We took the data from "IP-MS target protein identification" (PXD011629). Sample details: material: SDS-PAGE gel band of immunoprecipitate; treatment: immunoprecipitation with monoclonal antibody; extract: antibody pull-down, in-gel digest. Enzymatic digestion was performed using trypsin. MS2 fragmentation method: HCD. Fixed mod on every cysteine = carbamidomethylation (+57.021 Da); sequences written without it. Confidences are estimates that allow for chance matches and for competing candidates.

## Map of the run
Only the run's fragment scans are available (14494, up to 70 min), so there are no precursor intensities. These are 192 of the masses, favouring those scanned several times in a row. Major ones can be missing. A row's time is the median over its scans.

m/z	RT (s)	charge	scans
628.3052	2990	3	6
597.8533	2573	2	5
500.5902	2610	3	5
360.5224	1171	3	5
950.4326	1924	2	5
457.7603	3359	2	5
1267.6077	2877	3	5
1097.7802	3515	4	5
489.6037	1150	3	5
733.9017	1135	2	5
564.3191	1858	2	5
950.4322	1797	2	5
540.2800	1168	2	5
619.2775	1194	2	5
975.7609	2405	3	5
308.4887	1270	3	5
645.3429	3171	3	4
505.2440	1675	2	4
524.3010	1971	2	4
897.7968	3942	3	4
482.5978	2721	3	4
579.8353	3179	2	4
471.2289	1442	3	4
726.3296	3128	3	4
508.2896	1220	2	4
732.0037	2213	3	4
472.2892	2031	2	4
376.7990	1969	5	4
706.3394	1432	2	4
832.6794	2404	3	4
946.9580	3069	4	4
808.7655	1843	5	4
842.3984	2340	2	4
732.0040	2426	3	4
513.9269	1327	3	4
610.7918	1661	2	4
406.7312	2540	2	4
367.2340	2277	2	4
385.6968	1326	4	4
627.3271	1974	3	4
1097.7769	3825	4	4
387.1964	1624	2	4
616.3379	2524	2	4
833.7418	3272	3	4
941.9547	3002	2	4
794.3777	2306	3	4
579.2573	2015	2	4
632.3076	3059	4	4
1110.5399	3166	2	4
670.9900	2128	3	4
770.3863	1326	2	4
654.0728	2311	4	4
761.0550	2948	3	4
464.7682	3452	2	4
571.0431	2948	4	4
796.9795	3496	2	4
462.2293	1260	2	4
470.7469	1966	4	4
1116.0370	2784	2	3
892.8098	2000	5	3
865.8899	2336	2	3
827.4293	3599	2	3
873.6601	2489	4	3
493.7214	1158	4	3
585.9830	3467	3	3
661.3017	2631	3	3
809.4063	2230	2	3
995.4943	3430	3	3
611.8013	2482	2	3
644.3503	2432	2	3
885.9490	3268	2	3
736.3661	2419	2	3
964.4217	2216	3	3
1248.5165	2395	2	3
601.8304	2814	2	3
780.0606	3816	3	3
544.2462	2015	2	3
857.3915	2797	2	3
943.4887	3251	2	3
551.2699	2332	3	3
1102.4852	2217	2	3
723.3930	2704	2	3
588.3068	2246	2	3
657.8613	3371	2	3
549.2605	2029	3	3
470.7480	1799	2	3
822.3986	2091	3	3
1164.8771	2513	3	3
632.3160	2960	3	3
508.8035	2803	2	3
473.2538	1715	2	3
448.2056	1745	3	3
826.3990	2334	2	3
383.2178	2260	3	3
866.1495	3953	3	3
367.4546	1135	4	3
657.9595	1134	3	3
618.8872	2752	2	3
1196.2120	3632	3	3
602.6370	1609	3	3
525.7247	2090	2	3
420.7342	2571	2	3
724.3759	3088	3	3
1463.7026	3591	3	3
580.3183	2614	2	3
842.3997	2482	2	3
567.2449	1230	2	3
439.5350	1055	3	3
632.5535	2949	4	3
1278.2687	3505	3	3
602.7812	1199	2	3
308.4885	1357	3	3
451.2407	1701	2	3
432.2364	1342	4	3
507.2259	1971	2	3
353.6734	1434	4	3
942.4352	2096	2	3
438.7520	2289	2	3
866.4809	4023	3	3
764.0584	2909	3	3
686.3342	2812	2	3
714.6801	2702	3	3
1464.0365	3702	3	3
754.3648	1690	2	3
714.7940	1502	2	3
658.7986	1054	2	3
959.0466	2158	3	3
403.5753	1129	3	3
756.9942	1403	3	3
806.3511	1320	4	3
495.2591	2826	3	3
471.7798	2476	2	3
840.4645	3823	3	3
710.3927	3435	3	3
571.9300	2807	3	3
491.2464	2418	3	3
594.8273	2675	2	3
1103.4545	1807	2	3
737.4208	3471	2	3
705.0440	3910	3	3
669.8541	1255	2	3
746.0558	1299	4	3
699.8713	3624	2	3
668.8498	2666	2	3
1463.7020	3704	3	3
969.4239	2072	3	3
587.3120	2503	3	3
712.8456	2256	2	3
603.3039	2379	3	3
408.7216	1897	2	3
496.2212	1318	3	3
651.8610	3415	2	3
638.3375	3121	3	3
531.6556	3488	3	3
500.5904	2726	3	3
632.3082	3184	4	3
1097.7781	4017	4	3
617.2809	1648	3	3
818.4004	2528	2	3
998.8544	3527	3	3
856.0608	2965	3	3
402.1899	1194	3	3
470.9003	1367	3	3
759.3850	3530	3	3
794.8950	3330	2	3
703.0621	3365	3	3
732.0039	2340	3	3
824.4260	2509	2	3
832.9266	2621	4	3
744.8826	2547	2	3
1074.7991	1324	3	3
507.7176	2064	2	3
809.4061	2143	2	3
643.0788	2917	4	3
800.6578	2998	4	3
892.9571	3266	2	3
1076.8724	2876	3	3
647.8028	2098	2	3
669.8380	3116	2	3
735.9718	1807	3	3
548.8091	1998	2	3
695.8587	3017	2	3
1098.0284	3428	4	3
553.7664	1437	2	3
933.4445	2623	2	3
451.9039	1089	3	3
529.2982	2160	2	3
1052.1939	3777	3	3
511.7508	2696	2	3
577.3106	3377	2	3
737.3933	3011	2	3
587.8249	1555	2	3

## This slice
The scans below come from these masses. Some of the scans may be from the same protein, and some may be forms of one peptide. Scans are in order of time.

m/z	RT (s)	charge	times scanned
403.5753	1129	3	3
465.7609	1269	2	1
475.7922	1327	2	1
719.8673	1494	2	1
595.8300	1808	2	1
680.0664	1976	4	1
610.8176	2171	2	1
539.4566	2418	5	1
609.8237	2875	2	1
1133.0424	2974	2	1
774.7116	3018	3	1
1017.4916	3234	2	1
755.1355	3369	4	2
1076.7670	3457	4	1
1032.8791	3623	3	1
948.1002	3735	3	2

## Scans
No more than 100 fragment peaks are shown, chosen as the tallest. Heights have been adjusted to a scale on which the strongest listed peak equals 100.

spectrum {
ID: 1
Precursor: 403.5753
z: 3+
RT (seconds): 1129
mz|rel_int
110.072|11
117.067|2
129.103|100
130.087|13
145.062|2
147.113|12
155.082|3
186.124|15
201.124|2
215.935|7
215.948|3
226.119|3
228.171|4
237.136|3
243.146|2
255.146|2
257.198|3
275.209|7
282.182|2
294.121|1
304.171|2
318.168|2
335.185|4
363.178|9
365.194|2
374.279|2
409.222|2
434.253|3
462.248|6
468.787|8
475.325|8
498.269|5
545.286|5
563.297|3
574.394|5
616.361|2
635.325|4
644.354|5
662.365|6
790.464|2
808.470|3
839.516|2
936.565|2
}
Possible identities: {"KGSPGQIGPVLR": 0.65}
Protein: Uncharacterized protein (A0A804UE95, Zea mays), if the peptide is right
Explained peaks: b2+ = 186.124 | b3-H2O+ = 255.146 | b5-H2O+ = 409.222 | y9++ = 468.787 | y8+ = 839.516 | y9+ = 936.565

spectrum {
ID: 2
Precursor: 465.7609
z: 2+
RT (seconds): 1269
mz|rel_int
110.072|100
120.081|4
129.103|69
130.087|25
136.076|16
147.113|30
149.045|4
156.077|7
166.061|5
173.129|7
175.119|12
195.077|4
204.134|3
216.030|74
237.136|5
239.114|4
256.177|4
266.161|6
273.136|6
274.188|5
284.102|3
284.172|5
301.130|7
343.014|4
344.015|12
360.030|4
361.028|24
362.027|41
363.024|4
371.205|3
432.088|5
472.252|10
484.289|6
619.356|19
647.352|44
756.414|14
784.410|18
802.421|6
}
Possible identities: {"VRDLYHK": 0.95}
Protein: Symplekin (SYMPK, Q92797, Homo sapiens)
Explained peaks: immonium H = 110.072 | y1-H2O+ = 129.103 | y1-NH3+ = 130.087 | immonium Y = 136.076 | y1+ = 147.113 | b2+ = 256.177 | y2-H2O+ = 266.161 | internal-YH-CO = 273.136 | y2+ = 284.172 | internal-YH = 301.130 | b3+ = 371.205 | b4+ = 484.289 | a5+ = 619.356 | b5+ = 647.352 | a6+ = 756.414 | b6+ = 784.410

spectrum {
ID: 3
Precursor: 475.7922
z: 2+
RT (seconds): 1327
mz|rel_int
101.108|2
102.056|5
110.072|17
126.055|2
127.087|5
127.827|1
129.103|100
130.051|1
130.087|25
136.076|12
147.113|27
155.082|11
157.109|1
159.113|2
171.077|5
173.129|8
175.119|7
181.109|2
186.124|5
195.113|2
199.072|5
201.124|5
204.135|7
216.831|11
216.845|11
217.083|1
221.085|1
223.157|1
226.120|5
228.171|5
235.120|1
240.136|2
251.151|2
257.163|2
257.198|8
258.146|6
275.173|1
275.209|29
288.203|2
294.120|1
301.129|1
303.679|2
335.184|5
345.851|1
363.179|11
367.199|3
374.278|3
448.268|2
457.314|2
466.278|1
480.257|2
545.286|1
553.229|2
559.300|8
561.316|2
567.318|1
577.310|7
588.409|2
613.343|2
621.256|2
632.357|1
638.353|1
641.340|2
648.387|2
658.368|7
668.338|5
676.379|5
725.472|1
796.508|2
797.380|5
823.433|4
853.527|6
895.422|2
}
Possible identities: {"PGAHLTVKK": 0.99}
Protein: Heterogeneous nuclear ribonucleoprotein A1 (HNRNPA1, P09651, Homo sapiens) (or a close relative)
Explained peaks: immonium K = 101.108 | immonium H = 110.072 | a2+ = 127.087 | y1-H2O+ = 129.103 | y1-NH3+ = 130.087 | y1+ = 147.113 | b2+ = 155.082 | b3+ = 226.120 | y2-H2O+ = 257.198 | y2+ = 275.209 | a4+ = 335.184 | b4+ = 363.179 | y3+ = 374.278 | y4-H2O+ = 457.314 | b6-H2O+ = 559.300 | b6+ = 577.310 | y5+ = 588.409 | a7+ = 648.387 | b7-H2O+ = 658.368 | b7+ = 676.379 | y6+ = 725.472 | y7+ = 796.508 | y8+ = 853.527

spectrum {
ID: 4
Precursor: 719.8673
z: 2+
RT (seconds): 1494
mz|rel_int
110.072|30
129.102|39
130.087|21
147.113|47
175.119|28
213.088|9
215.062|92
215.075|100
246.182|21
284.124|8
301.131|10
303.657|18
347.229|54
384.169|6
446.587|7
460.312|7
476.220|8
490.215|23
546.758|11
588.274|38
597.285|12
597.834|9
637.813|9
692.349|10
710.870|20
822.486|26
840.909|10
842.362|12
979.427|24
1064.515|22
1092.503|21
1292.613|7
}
Possible identities: {"EDSQ[+0.9840]RPGAHLTVK": 0.95}
Protein: Heterogeneous nuclear ribonucleoprotein A1 (HNRNPA1, P09651, Homo sapiens) (or a close relative)
Explained peaks: immonium H = 110.072 | y1-H2O+ = 129.102 | y1-NH3+ = 130.087 | y1+ = 147.113 | y2+ = 246.182 | y3+ = 347.229 | y4+ = 460.312 | b9++ = 490.215 | b10++ = 546.758 | b11-H2O++ = 588.274 | b11++ = 597.285 | y11++ = 597.834 | b12-H2O++ = 637.813 | prec-H2O++ = 710.870 | y8+ = 822.486 | b8+ = 842.362 | b9+ = 979.427 | a10+ = 1064.515 | b10+ = 1092.503 | b12+ = 1292.613

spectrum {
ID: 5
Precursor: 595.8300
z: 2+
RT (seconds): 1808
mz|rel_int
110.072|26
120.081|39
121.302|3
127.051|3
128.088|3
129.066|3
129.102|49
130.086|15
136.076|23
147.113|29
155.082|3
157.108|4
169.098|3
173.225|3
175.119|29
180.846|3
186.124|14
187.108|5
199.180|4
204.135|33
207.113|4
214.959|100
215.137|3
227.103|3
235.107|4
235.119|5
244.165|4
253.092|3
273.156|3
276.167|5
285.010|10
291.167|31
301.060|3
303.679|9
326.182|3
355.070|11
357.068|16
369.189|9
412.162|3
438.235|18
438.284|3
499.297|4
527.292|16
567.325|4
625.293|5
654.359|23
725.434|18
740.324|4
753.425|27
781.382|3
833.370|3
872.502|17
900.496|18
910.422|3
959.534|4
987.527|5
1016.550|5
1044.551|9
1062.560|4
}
Possible identities: {"IQIGNQVFSGK": 0.95}
Protein: Fer-1-like protein 6 (FER1L6, Q2WGJ9, Homo sapiens)
Explained peaks: immonium F = 120.081 | y1-H2O+ = 129.102 | y1-NH3+ = 130.086 | y1+ = 147.113 | y2-H2O+ = 186.124 | y2-NH3+ = 187.108 | y2+ = 204.135 | y3-H2O+ = 273.156 | y3+ = 291.167 | y4+ = 438.235 | b6+ = 654.359 | a7+ = 725.434 | b7+ = 753.425 | a8+ = 872.502 | b8+ = 900.496 | a9+ = 959.534 | b9+ = 987.527 | a10+ = 1016.550 | b10+ = 1044.551

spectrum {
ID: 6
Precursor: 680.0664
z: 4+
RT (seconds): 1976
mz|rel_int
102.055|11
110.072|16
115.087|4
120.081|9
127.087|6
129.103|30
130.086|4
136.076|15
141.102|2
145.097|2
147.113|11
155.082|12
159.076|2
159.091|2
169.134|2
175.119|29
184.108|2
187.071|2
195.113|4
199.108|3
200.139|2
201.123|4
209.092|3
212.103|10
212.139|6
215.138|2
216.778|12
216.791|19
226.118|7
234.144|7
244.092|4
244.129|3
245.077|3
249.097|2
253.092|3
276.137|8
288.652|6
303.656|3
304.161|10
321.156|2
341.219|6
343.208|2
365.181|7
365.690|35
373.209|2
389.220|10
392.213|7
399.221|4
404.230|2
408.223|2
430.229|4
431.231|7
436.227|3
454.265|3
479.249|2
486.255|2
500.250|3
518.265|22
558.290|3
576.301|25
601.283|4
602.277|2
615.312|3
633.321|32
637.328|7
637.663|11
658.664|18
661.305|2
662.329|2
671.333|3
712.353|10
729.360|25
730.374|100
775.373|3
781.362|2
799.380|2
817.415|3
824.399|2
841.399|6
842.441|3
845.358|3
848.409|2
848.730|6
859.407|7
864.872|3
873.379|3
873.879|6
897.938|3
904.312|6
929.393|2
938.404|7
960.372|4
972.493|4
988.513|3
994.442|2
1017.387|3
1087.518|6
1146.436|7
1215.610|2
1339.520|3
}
Possible identities: {"M[+15.9949]KLEPNLGEDDEDKDLEPGPSGTSK": 0.99}
Protein: Symplekin (SYMPK, Q92797, Homo sapiens)
Explained peaks: immonium E = 102.055 | internal-PG-CO = 127.087 | y1-H2O+ = 129.103 | y1-NH3+ = 130.086 | y1+ = 147.113 | internal-PG = 155.082 | internal-GT = 159.076 | internal-PN-CO = 184.108 | internal-GE = 187.071 | b3++ = 195.113 | internal-PN = 212.103 | b2-CH4SO+ = 212.139 | y2+ = 234.144 | internal-DK = 244.129 | internal-ED = 245.077 | b2+ = 276.137 | y6++ = 288.652 | b6++ = 365.181 | y8++ = 365.690 | b3+ = 389.220 | y4+ = 392.213 | b4-CH4SO+ = 454.265 | y5+ = 479.249 | internal-KDLE = 486.255 | b4-H2O+ = 500.250 | b4+ = 518.265 | y6-H2O+ = 558.290 | y6+ = 576.301 | b5+ = 615.312 | y7+ = 633.321 | y8-H2O+ = 712.353 | b6+ = 729.360 | y8+ = 730.374 | y9-H2O+ = 841.399 | b7+ = 842.441 | y9+ = 859.407 | b15-NH3++ = 864.872 | b15++ = 873.379 | b15++ 13C = 873.879 | y18-H2O++ = 929.393 | y18++ = 938.404 | y10+ = 972.493 | b17++ = 994.442 | y11+ = 1087.518 | y12+ = 1215.610

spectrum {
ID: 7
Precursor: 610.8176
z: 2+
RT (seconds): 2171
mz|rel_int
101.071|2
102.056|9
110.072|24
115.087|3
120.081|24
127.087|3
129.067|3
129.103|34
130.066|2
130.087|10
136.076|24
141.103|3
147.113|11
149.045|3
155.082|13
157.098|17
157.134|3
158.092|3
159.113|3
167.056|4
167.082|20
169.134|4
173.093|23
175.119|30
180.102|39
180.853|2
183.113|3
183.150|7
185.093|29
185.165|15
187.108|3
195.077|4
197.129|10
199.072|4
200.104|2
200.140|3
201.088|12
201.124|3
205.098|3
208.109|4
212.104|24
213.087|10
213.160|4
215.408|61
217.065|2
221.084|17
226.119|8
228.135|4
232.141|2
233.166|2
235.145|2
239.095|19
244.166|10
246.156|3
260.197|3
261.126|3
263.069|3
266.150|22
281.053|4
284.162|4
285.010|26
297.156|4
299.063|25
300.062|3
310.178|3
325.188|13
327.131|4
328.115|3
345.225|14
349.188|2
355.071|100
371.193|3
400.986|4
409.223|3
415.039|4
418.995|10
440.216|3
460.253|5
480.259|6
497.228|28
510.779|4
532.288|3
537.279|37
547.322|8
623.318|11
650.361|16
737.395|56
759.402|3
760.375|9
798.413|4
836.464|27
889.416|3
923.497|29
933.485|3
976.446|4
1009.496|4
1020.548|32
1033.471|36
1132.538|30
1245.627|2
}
Possible identities: unassigned

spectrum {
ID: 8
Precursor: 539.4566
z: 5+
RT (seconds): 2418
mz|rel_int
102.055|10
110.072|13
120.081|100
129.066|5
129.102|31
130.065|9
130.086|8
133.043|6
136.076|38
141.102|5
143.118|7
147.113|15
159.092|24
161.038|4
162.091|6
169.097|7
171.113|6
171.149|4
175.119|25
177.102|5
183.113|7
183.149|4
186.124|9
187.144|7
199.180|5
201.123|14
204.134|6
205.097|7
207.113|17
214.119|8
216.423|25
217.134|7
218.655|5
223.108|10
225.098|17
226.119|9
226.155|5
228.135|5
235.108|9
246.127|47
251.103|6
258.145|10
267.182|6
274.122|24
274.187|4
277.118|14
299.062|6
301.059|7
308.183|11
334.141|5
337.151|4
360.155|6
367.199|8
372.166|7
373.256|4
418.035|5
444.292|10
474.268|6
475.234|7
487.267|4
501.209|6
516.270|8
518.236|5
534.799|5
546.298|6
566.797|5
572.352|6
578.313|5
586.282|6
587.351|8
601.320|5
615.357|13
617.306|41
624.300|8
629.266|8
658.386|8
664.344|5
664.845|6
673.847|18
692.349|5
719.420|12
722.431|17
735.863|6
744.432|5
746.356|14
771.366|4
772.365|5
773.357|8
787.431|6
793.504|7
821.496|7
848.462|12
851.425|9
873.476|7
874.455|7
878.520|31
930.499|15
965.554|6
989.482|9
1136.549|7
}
Possible identities: {"SHFEQWGTLTDCVVM[+15.9949]RDPNTKR": 0.90}
Protein: Heterogeneous nuclear ribonucleoprotein A1 (HNRNPA1, P09651, Homo sapiens) (or a close relative)
Explained peaks: immonium E = 102.055 | immonium H = 110.072 | immonium F = 120.081 | immonium C(cam) = 133.043 | immonium W = 159.092 | y1+ = 175.119 | b2+ = 225.098 | y5++ = 308.183 | b3+ = 372.166 | b4+ = 501.209 | internal-VM[+15.9949]RD = 518.236 | y9-CH4SO++ = 534.799 | y9++ = 566.797 | y5+ = 615.357 | b5+ = 629.266

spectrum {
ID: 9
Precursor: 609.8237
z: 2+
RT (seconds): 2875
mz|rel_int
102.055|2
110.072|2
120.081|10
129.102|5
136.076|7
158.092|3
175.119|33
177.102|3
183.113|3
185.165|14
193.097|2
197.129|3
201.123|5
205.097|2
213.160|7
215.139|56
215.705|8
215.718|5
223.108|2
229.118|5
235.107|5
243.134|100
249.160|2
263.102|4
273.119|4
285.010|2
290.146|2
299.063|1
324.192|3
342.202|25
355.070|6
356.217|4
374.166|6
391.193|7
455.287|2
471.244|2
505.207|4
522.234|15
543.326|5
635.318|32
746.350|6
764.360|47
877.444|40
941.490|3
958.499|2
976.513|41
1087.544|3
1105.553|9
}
Possible identities: {"IEVIEIMTDR": 0.99}
Protein: Heterogeneous nuclear ribonucleoprotein A1 (HNRNPA1, P09651, Homo sapiens) (or a close relative)
Explained peaks: immonium E = 102.055 | y1-NH3+ = 158.092 | y1+ = 175.119 | internal-VI-CO = 185.165 | internal-EV-CO = 201.123 | internal-VI = 213.160 | a2+ = 215.139 | internal-EV = 229.118 | b2+ = 243.134 | y2-NH3+ = 273.119 | y2+ = 290.146 | b3-H2O+ = 324.192 | b3+ = 342.202 | internal-IEI = 356.217 | y3-NH3+ = 374.166 | y3+ = 391.193 | b4+ = 455.287 | internal-EVIE = 471.244 | y4-NH3+ = 505.207 | y4+ = 522.234 | y5+ = 635.318 | y6-H2O+ = 746.350 | y6+ = 764.360 | y7+ = 877.444 | y8-H2O+ = 958.499 | y8+ = 976.513 | y9-H2O+ = 1087.544 | y9+ = 1105.553

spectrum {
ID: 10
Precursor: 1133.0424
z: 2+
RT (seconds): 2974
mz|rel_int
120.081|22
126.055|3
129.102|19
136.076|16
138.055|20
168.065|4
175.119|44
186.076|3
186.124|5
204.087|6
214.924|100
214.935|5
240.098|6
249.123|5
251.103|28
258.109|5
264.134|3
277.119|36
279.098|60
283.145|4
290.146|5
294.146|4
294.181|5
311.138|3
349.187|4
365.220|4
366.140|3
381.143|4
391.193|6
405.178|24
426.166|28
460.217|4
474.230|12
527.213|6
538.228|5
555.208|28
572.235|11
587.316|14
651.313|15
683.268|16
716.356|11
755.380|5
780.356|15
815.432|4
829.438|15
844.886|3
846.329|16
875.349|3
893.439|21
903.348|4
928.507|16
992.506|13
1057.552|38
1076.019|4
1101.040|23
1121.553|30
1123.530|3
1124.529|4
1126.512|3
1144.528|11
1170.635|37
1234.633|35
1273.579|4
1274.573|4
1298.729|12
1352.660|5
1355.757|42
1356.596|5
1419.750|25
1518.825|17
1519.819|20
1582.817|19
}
Relative to scan 9, this peptide measures about 1046.44 Da heavier. The peaks in common include scan 9's y1+, y2+ and y3+.
Possible identities: {"DYFEQYGKIEVIEIM[+15.9949]TDR": 0.99}
Protein: Heterogeneous nuclear ribonucleoprotein A1 (HNRNPA1, P09651, Homo sapiens) (or a close relative)
Explained peaks: immonium F = 120.081 | immonium Y = 136.076 | y1+ = 175.119 | internal-GK = 186.124 | internal-EQ-H2O = 240.098 | internal-FE-CO = 249.123 | a2+ = 251.103 | internal-EQ = 258.109 | internal-FE = 277.119 | b2+ = 279.098 | internal-YF-CO = 283.145 | y2+ = 290.146 | internal-YF = 311.138 | internal-YGK = 349.187 | y3+ = 391.193 | internal-FEQ = 405.178 | b3+ = 426.166 | y4-CH4SO+ = 474.230 | a4+ = 527.213 | y4+ = 538.228 | b4+ = 555.208 | y5-CH4SO+ = 587.316 | y5+ = 651.313 | b5+ = 683.268 | y6-CH4SO+ = 716.356 | y6+ = 780.356 | y7-CH4SO+ = 829.438 | b6+ = 846.329 | y7+ = 893.439 | b7+ = 903.348 | y8-CH4SO+ = 928.507 | y8+ = 992.506 | y9-CH4SO+ = 1057.552 | prec-CH4SO++ = 1101.040 | y9+ = 1121.553 | prec-NH3++ = 1124.529 | b9-H2O+ = 1126.512 | b9+ = 1144.528 | y10-CH4SO+ = 1170.635 | y10+ = 1234.633 | b10+ = 1273.579 | b10+ 13C = 1274.573 | y11-CH4SO+ = 1298.729 | y12-CH4SO+ = 1355.757 | y12+ = 1419.750 | y13-CH4SO+ = 1518.825 | y13-CH4SO+ 13C = 1519.819 | y13+ = 1582.817

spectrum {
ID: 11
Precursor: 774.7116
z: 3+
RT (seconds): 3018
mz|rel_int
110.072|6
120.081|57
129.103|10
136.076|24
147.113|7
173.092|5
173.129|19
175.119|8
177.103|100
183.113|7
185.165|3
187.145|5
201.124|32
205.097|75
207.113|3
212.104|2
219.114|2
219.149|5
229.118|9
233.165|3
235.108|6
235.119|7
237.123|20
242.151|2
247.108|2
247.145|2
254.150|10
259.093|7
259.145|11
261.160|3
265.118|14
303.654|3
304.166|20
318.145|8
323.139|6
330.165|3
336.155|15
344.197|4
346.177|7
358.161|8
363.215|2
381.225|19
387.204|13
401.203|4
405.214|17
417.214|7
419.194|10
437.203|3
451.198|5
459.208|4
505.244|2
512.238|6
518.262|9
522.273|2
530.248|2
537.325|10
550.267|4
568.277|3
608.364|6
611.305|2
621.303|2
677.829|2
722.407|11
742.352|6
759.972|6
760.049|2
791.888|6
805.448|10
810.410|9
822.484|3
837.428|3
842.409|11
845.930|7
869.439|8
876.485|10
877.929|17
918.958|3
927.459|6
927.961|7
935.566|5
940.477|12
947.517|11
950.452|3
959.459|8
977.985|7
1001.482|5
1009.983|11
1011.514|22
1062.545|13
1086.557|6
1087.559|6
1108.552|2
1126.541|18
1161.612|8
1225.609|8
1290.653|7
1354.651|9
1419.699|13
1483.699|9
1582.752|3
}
Possible identities: {"GFVTYATVEEVDAAM[+15.9949]NARPHK": 0.99}
Protein: Heterogeneous nuclear ribonucleoprotein A1 (HNRNPA1, P09651, Homo sapiens) (or a close relative)
Explained peaks: immonium H = 110.072 | immonium F = 120.081 | y1-H2O+ = 129.103 | immonium Y = 136.076 | y1+ = 147.113 | internal-AT = 173.092 | internal-VT-CO = 173.129 | a2+ = 177.103 | internal-VT-H2O = 183.113 | internal-VT = 201.124 | b2+ = 205.097 | internal-YA-CO = 207.113 | internal-FV-CO = 219.149 | internal-VE = 229.118 | internal-YA = 235.108 | internal-PH = 235.119 | internal-TY-CO = 237.123 | internal-TY-H2O = 247.108 | internal-FV = 247.145 | internal-EE = 259.093 | internal-TY = 265.118 | b3+ = 304.166 | internal-TYA-H2O = 318.145 | internal-TVE = 330.165 | internal-TYA = 336.155 | internal-VEE = 358.161 | y3-H2O+ = 363.215 | y3+ = 381.225 | b4-H2O+ = 387.204 | internal-ATVE = 401.203 | b4+ = 405.214 | internal-TYAT = 437.203 | internal-TVEE = 459.208 | y4+ = 537.325 | b5-H2O+ = 550.267 | b5+ = 568.277 | y5+ = 608.364 | b6-H2O+ = 621.303 | y12++ = 677.829 | y6+ = 722.407 | y13++ = 742.352 | y14++ = 791.888 | y7-CH4SO+ = 805.448 | y15-CH4SO++ = 810.410 | y15++ = 842.409 | y16-CH4SO++ = 845.930 | y7+ = 869.439 | y8-CH4SO+ = 876.485 | y16++ = 877.929 | y17-CH4SO++ = 927.459 | y17-CH4SO++ 13C = 927.961 | y8+ = 940.477 | y9-CH4SO+ = 947.517 | b9-H2O+ = 950.452 | y17++ = 959.459 | y18-CH4SO++ = 977.985 | y18++ = 1009.983 | y9+ = 1011.514 | y10-CH4SO+ = 1062.545 | y10+ = 1126.541 | y11-CH4SO+ = 1161.612 | y11+ = 1225.609 | y12-CH4SO+ = 1290.653 | y12+ = 1354.651 | y13-CH4SO+ = 1419.699 | y13+ = 1483.699 | y14+ = 1582.752

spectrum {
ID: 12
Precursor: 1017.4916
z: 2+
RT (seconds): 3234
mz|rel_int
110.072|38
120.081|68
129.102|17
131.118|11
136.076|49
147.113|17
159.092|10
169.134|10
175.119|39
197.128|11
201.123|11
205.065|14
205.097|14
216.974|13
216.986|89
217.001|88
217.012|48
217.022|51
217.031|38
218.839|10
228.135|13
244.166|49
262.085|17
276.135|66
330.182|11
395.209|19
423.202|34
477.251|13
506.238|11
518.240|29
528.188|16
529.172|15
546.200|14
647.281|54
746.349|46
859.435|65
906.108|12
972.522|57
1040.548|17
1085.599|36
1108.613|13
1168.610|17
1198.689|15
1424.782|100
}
Possible identities: {"GM[+15.9949]GM[+15.9949]NSPELLLLVENCPK": 0.99}
Protein: Symplekin (SYMPK, Q92797, Homo sapiens)
Explained peaks: y1-H2O+ = 129.102 | y1+ = 147.113 | b2+ = 205.065 | y2+ = 244.166 | b3+ = 262.085 | y4+ = 518.240 | b6-CH4SO+ = 546.200 | y5+ = 647.281 | y6+ = 746.349 | y7+ = 859.435 | y8+ = 972.522 | y9+ = 1085.599 | y10+ = 1198.689 | y12+ = 1424.782

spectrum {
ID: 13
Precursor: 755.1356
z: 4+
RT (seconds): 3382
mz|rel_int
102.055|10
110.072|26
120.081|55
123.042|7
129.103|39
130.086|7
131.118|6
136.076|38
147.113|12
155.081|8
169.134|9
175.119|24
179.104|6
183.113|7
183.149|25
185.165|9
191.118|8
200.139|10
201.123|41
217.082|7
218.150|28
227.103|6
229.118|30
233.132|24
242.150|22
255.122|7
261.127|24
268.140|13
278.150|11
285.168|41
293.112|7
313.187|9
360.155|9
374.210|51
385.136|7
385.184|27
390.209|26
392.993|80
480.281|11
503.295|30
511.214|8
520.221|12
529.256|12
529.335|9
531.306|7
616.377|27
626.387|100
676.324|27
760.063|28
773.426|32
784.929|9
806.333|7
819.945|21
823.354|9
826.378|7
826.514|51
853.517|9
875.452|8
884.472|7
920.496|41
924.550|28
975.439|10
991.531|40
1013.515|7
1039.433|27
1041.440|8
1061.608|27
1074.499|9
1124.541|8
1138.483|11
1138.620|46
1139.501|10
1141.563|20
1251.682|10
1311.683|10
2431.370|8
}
Possible identities: {"QRPM[+15.9949]FM[+15.9949]SEVIQAYETLHANLPPTLAK": 0.99}
Protein: Symplekin (SYMPK, Q92797, Homo sapiens)
Explained peaks: immonium E = 102.055 | immonium H = 110.072 | immonium F = 120.081 | y1-H2O+ = 129.103 | y1-NH3+ = 130.086 | immonium Y = 136.076 | y1+ = 147.113 | y2-H2O+ = 200.139 | y2-NH3+ = 201.123 | y2+ = 218.150 | b2-NH3+ = 268.140 | b2+ = 285.168 | internal-IQA = 313.187 | internal-PPTLA = 480.281 | b8-H2O++ = 511.214 | b8++ = 520.221 | b4+ = 529.256 | y5+ = 529.335 | y10++ = 531.306 | y6+ = 626.387 | b5+ = 676.324 | b6-NH3+ = 806.333 | y15++ = 819.945 | b6+ = 823.354 | y8+ = 853.517 | y9+ = 924.550 | b8-CH4SO+ = 975.439 | b8+ = 1039.433 | y10+ = 1061.608 | b18-NH3++ = 1074.499

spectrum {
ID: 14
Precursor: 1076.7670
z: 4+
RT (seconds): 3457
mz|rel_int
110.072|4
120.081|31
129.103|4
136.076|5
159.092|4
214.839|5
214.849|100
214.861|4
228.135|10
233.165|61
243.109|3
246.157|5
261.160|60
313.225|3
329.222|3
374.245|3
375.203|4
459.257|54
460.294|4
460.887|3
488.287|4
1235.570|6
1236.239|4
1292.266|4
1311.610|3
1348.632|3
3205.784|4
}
Possible identities: {"LFIGGLSFETTDESLRSHFEQWGTLTDCVVM[+15.9949]RDPNTK isolated at M+1": 0.55}
Protein: Heterogeneous nuclear ribonucleoprotein A1 (HNRNPA1, P09651, Homo sapiens) (or a close relative), if the peptide is right
Explained peaks: immonium H = 110.072 | immonium F = 120.081 | y1-H2O+ = 129.103 | immonium W = 159.092 | internal-IGG = 228.135 | a2+ = 233.165 | b2+ = 261.160 | b3+ = 374.245 | internal-FIGG = 375.203 | y4+ = 459.257 | a5+ = 460.294 | b5+ = 488.287

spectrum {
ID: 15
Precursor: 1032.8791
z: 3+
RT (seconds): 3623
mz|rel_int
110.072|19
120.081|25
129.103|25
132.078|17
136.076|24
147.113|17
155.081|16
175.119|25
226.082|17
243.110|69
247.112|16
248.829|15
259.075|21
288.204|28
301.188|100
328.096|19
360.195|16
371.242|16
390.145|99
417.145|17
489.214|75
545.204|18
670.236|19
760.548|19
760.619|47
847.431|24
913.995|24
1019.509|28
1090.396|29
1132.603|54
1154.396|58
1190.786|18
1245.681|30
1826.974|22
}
Possible identities: {"NQM[+15.9949]VLLQGGEALPFSHLILATGSTGPFPGK": 0.90}
Protein: Ferroptosis suppressor protein 1 (AIFM2, Q9BRQ8, Homo sapiens)
Explained peaks: immonium H = 110.072 | immonium F = 120.081 | y1-H2O+ = 129.103 | y1+ = 147.113 | internal-GP = 155.081 | b2-NH3+ = 226.082 | b2+ = 243.110 | internal-M[+15.9949]V = 247.112 | y3+ = 301.188 | internal-M[+15.9949]VL = 360.195 | b3+ = 390.145 | b4+ = 489.214 | y9+ = 847.431 | y18++ = 913.995 | y11+ = 1019.509 | y12+ = 1132.603 | y13+ = 1245.681 | y18+ = 1826.974

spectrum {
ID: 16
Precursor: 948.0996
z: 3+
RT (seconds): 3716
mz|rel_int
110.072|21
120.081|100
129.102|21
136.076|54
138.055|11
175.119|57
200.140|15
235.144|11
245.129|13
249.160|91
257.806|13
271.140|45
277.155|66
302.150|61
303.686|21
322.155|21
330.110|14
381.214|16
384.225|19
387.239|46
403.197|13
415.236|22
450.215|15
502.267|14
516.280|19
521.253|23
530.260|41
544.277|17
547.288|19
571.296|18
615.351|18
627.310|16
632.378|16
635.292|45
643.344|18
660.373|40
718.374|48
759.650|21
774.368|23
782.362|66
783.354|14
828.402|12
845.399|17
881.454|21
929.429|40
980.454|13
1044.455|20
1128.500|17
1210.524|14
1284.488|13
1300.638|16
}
Possible identities: {"LYVGNIPFGITEESMM[+15.9949]DFFNAQM[+15.9949]R": 0.45, "LYVGNIPFGITEESM[+15.9949]MDFFNAQM[+15.9949]R": 0.45}
Protein: Splicing factor U2AF subunit (u2af2a, Q4KMI5, Danio rerio)
Explained peaks for the leading candidate: immonium F = 120.081 | immonium Y = 136.076 | y1+ = 175.119 | internal-PF = 245.129 | a2+ = 249.160 | internal-VGN = 271.140 | b2+ = 277.155 | internal-PFG = 302.150 | y2+ = 322.155 | internal-VGNI = 384.225 | b4-H2O+ = 415.236 | y3+ = 450.215 | internal-PFGIT = 516.280 | y4+ = 521.253 | b5-NH3+ = 530.260 | b5+ = 547.288 | y5-CH4SO+ = 571.296 | a6+ = 632.378 | y5+ = 635.292 | b6-NH3+ = 643.344 | b6+ = 660.373 | y6+ = 782.362 | y7+ = 929.429 | y8-CH4SO+ = 980.454 | y8+ = 1044.455

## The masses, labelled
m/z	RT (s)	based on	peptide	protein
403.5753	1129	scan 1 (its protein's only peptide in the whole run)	KGSPGQIGPVLR (uncertain)	Uncharacterized protein (A0A804UE95), if the peptide is right (rests on one peptide)
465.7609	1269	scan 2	VRDLYHK	SYMPK
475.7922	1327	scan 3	PGAHLTVKK	HNRNPA1 (or a close relative)
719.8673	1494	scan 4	EDSQ[+0.9840]RPGAHLTVK	HNRNPA1 (or a close relative)
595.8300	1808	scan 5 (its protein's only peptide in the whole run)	IQIGNQVFSGK	FER1L6 (rests on one peptide)
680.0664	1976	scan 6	M[+15.9949]KLEPNLGEDDEDKDLEPGPSGTSK	SYMPK
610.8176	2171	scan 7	unlabelled	-
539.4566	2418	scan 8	SHFEQWGTLTDCVVM[+15.9949]RDPNTKR	HNRNPA1 (or a close relative)
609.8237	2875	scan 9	IEVIEIMTDR	HNRNPA1 (or a close relative)
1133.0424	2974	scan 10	DYFEQYGKIEVIEIM[+15.9949]TDR	HNRNPA1 (or a close relative)
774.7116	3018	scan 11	GFVTYATVEEVDAAM[+15.9949]NARPHK	HNRNPA1 (or a close relative)
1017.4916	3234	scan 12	GM[+15.9949]GM[+15.9949]NSPELLLLVENCPK	SYMPK
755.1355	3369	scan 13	QRPM[+15.9949]FM[+15.9949]SEVIQAYETLHANLPPTLAK	SYMPK
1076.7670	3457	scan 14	LFIGGLSFETTDESLRSHFEQWGTLTDCVVM[+15.9949]RDPNTK isolated at M+1 (uncertain)	HNRNPA1 (or a close relative), if the peptide is right
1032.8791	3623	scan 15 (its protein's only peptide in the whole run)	NQM[+15.9949]VLLQGGEALPFSHLILATGSTGPFPGK	AIFM2 (rests on one peptide)
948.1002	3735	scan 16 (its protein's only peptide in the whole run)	LYVGNIPFGITEESMM[+15.9949]DFFNAQM[+15.9949]R (site uncertain)	u2af2a (rests on one peptide)

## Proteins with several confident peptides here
- Scans 2, 6, 12 and 13: 4 peptides of Symplekin (SYMPK, Q92797, Homo sapiens). These scans cover residues 266-291, 360-384, 833-850 and 877-883 of its 1274 residues.
- Scans 3, 4, 8, 9, 10 and 11: 6 peptides of Heterogeneous nuclear ribonucleoprotein A1 (HNRNPA1, P09651, Homo sapiens). These scans cover residues 32-53, 58-78, 93-106 and 123-140 of its 372 residues. Each could also come from a close relative. Scan 14 may belong here too.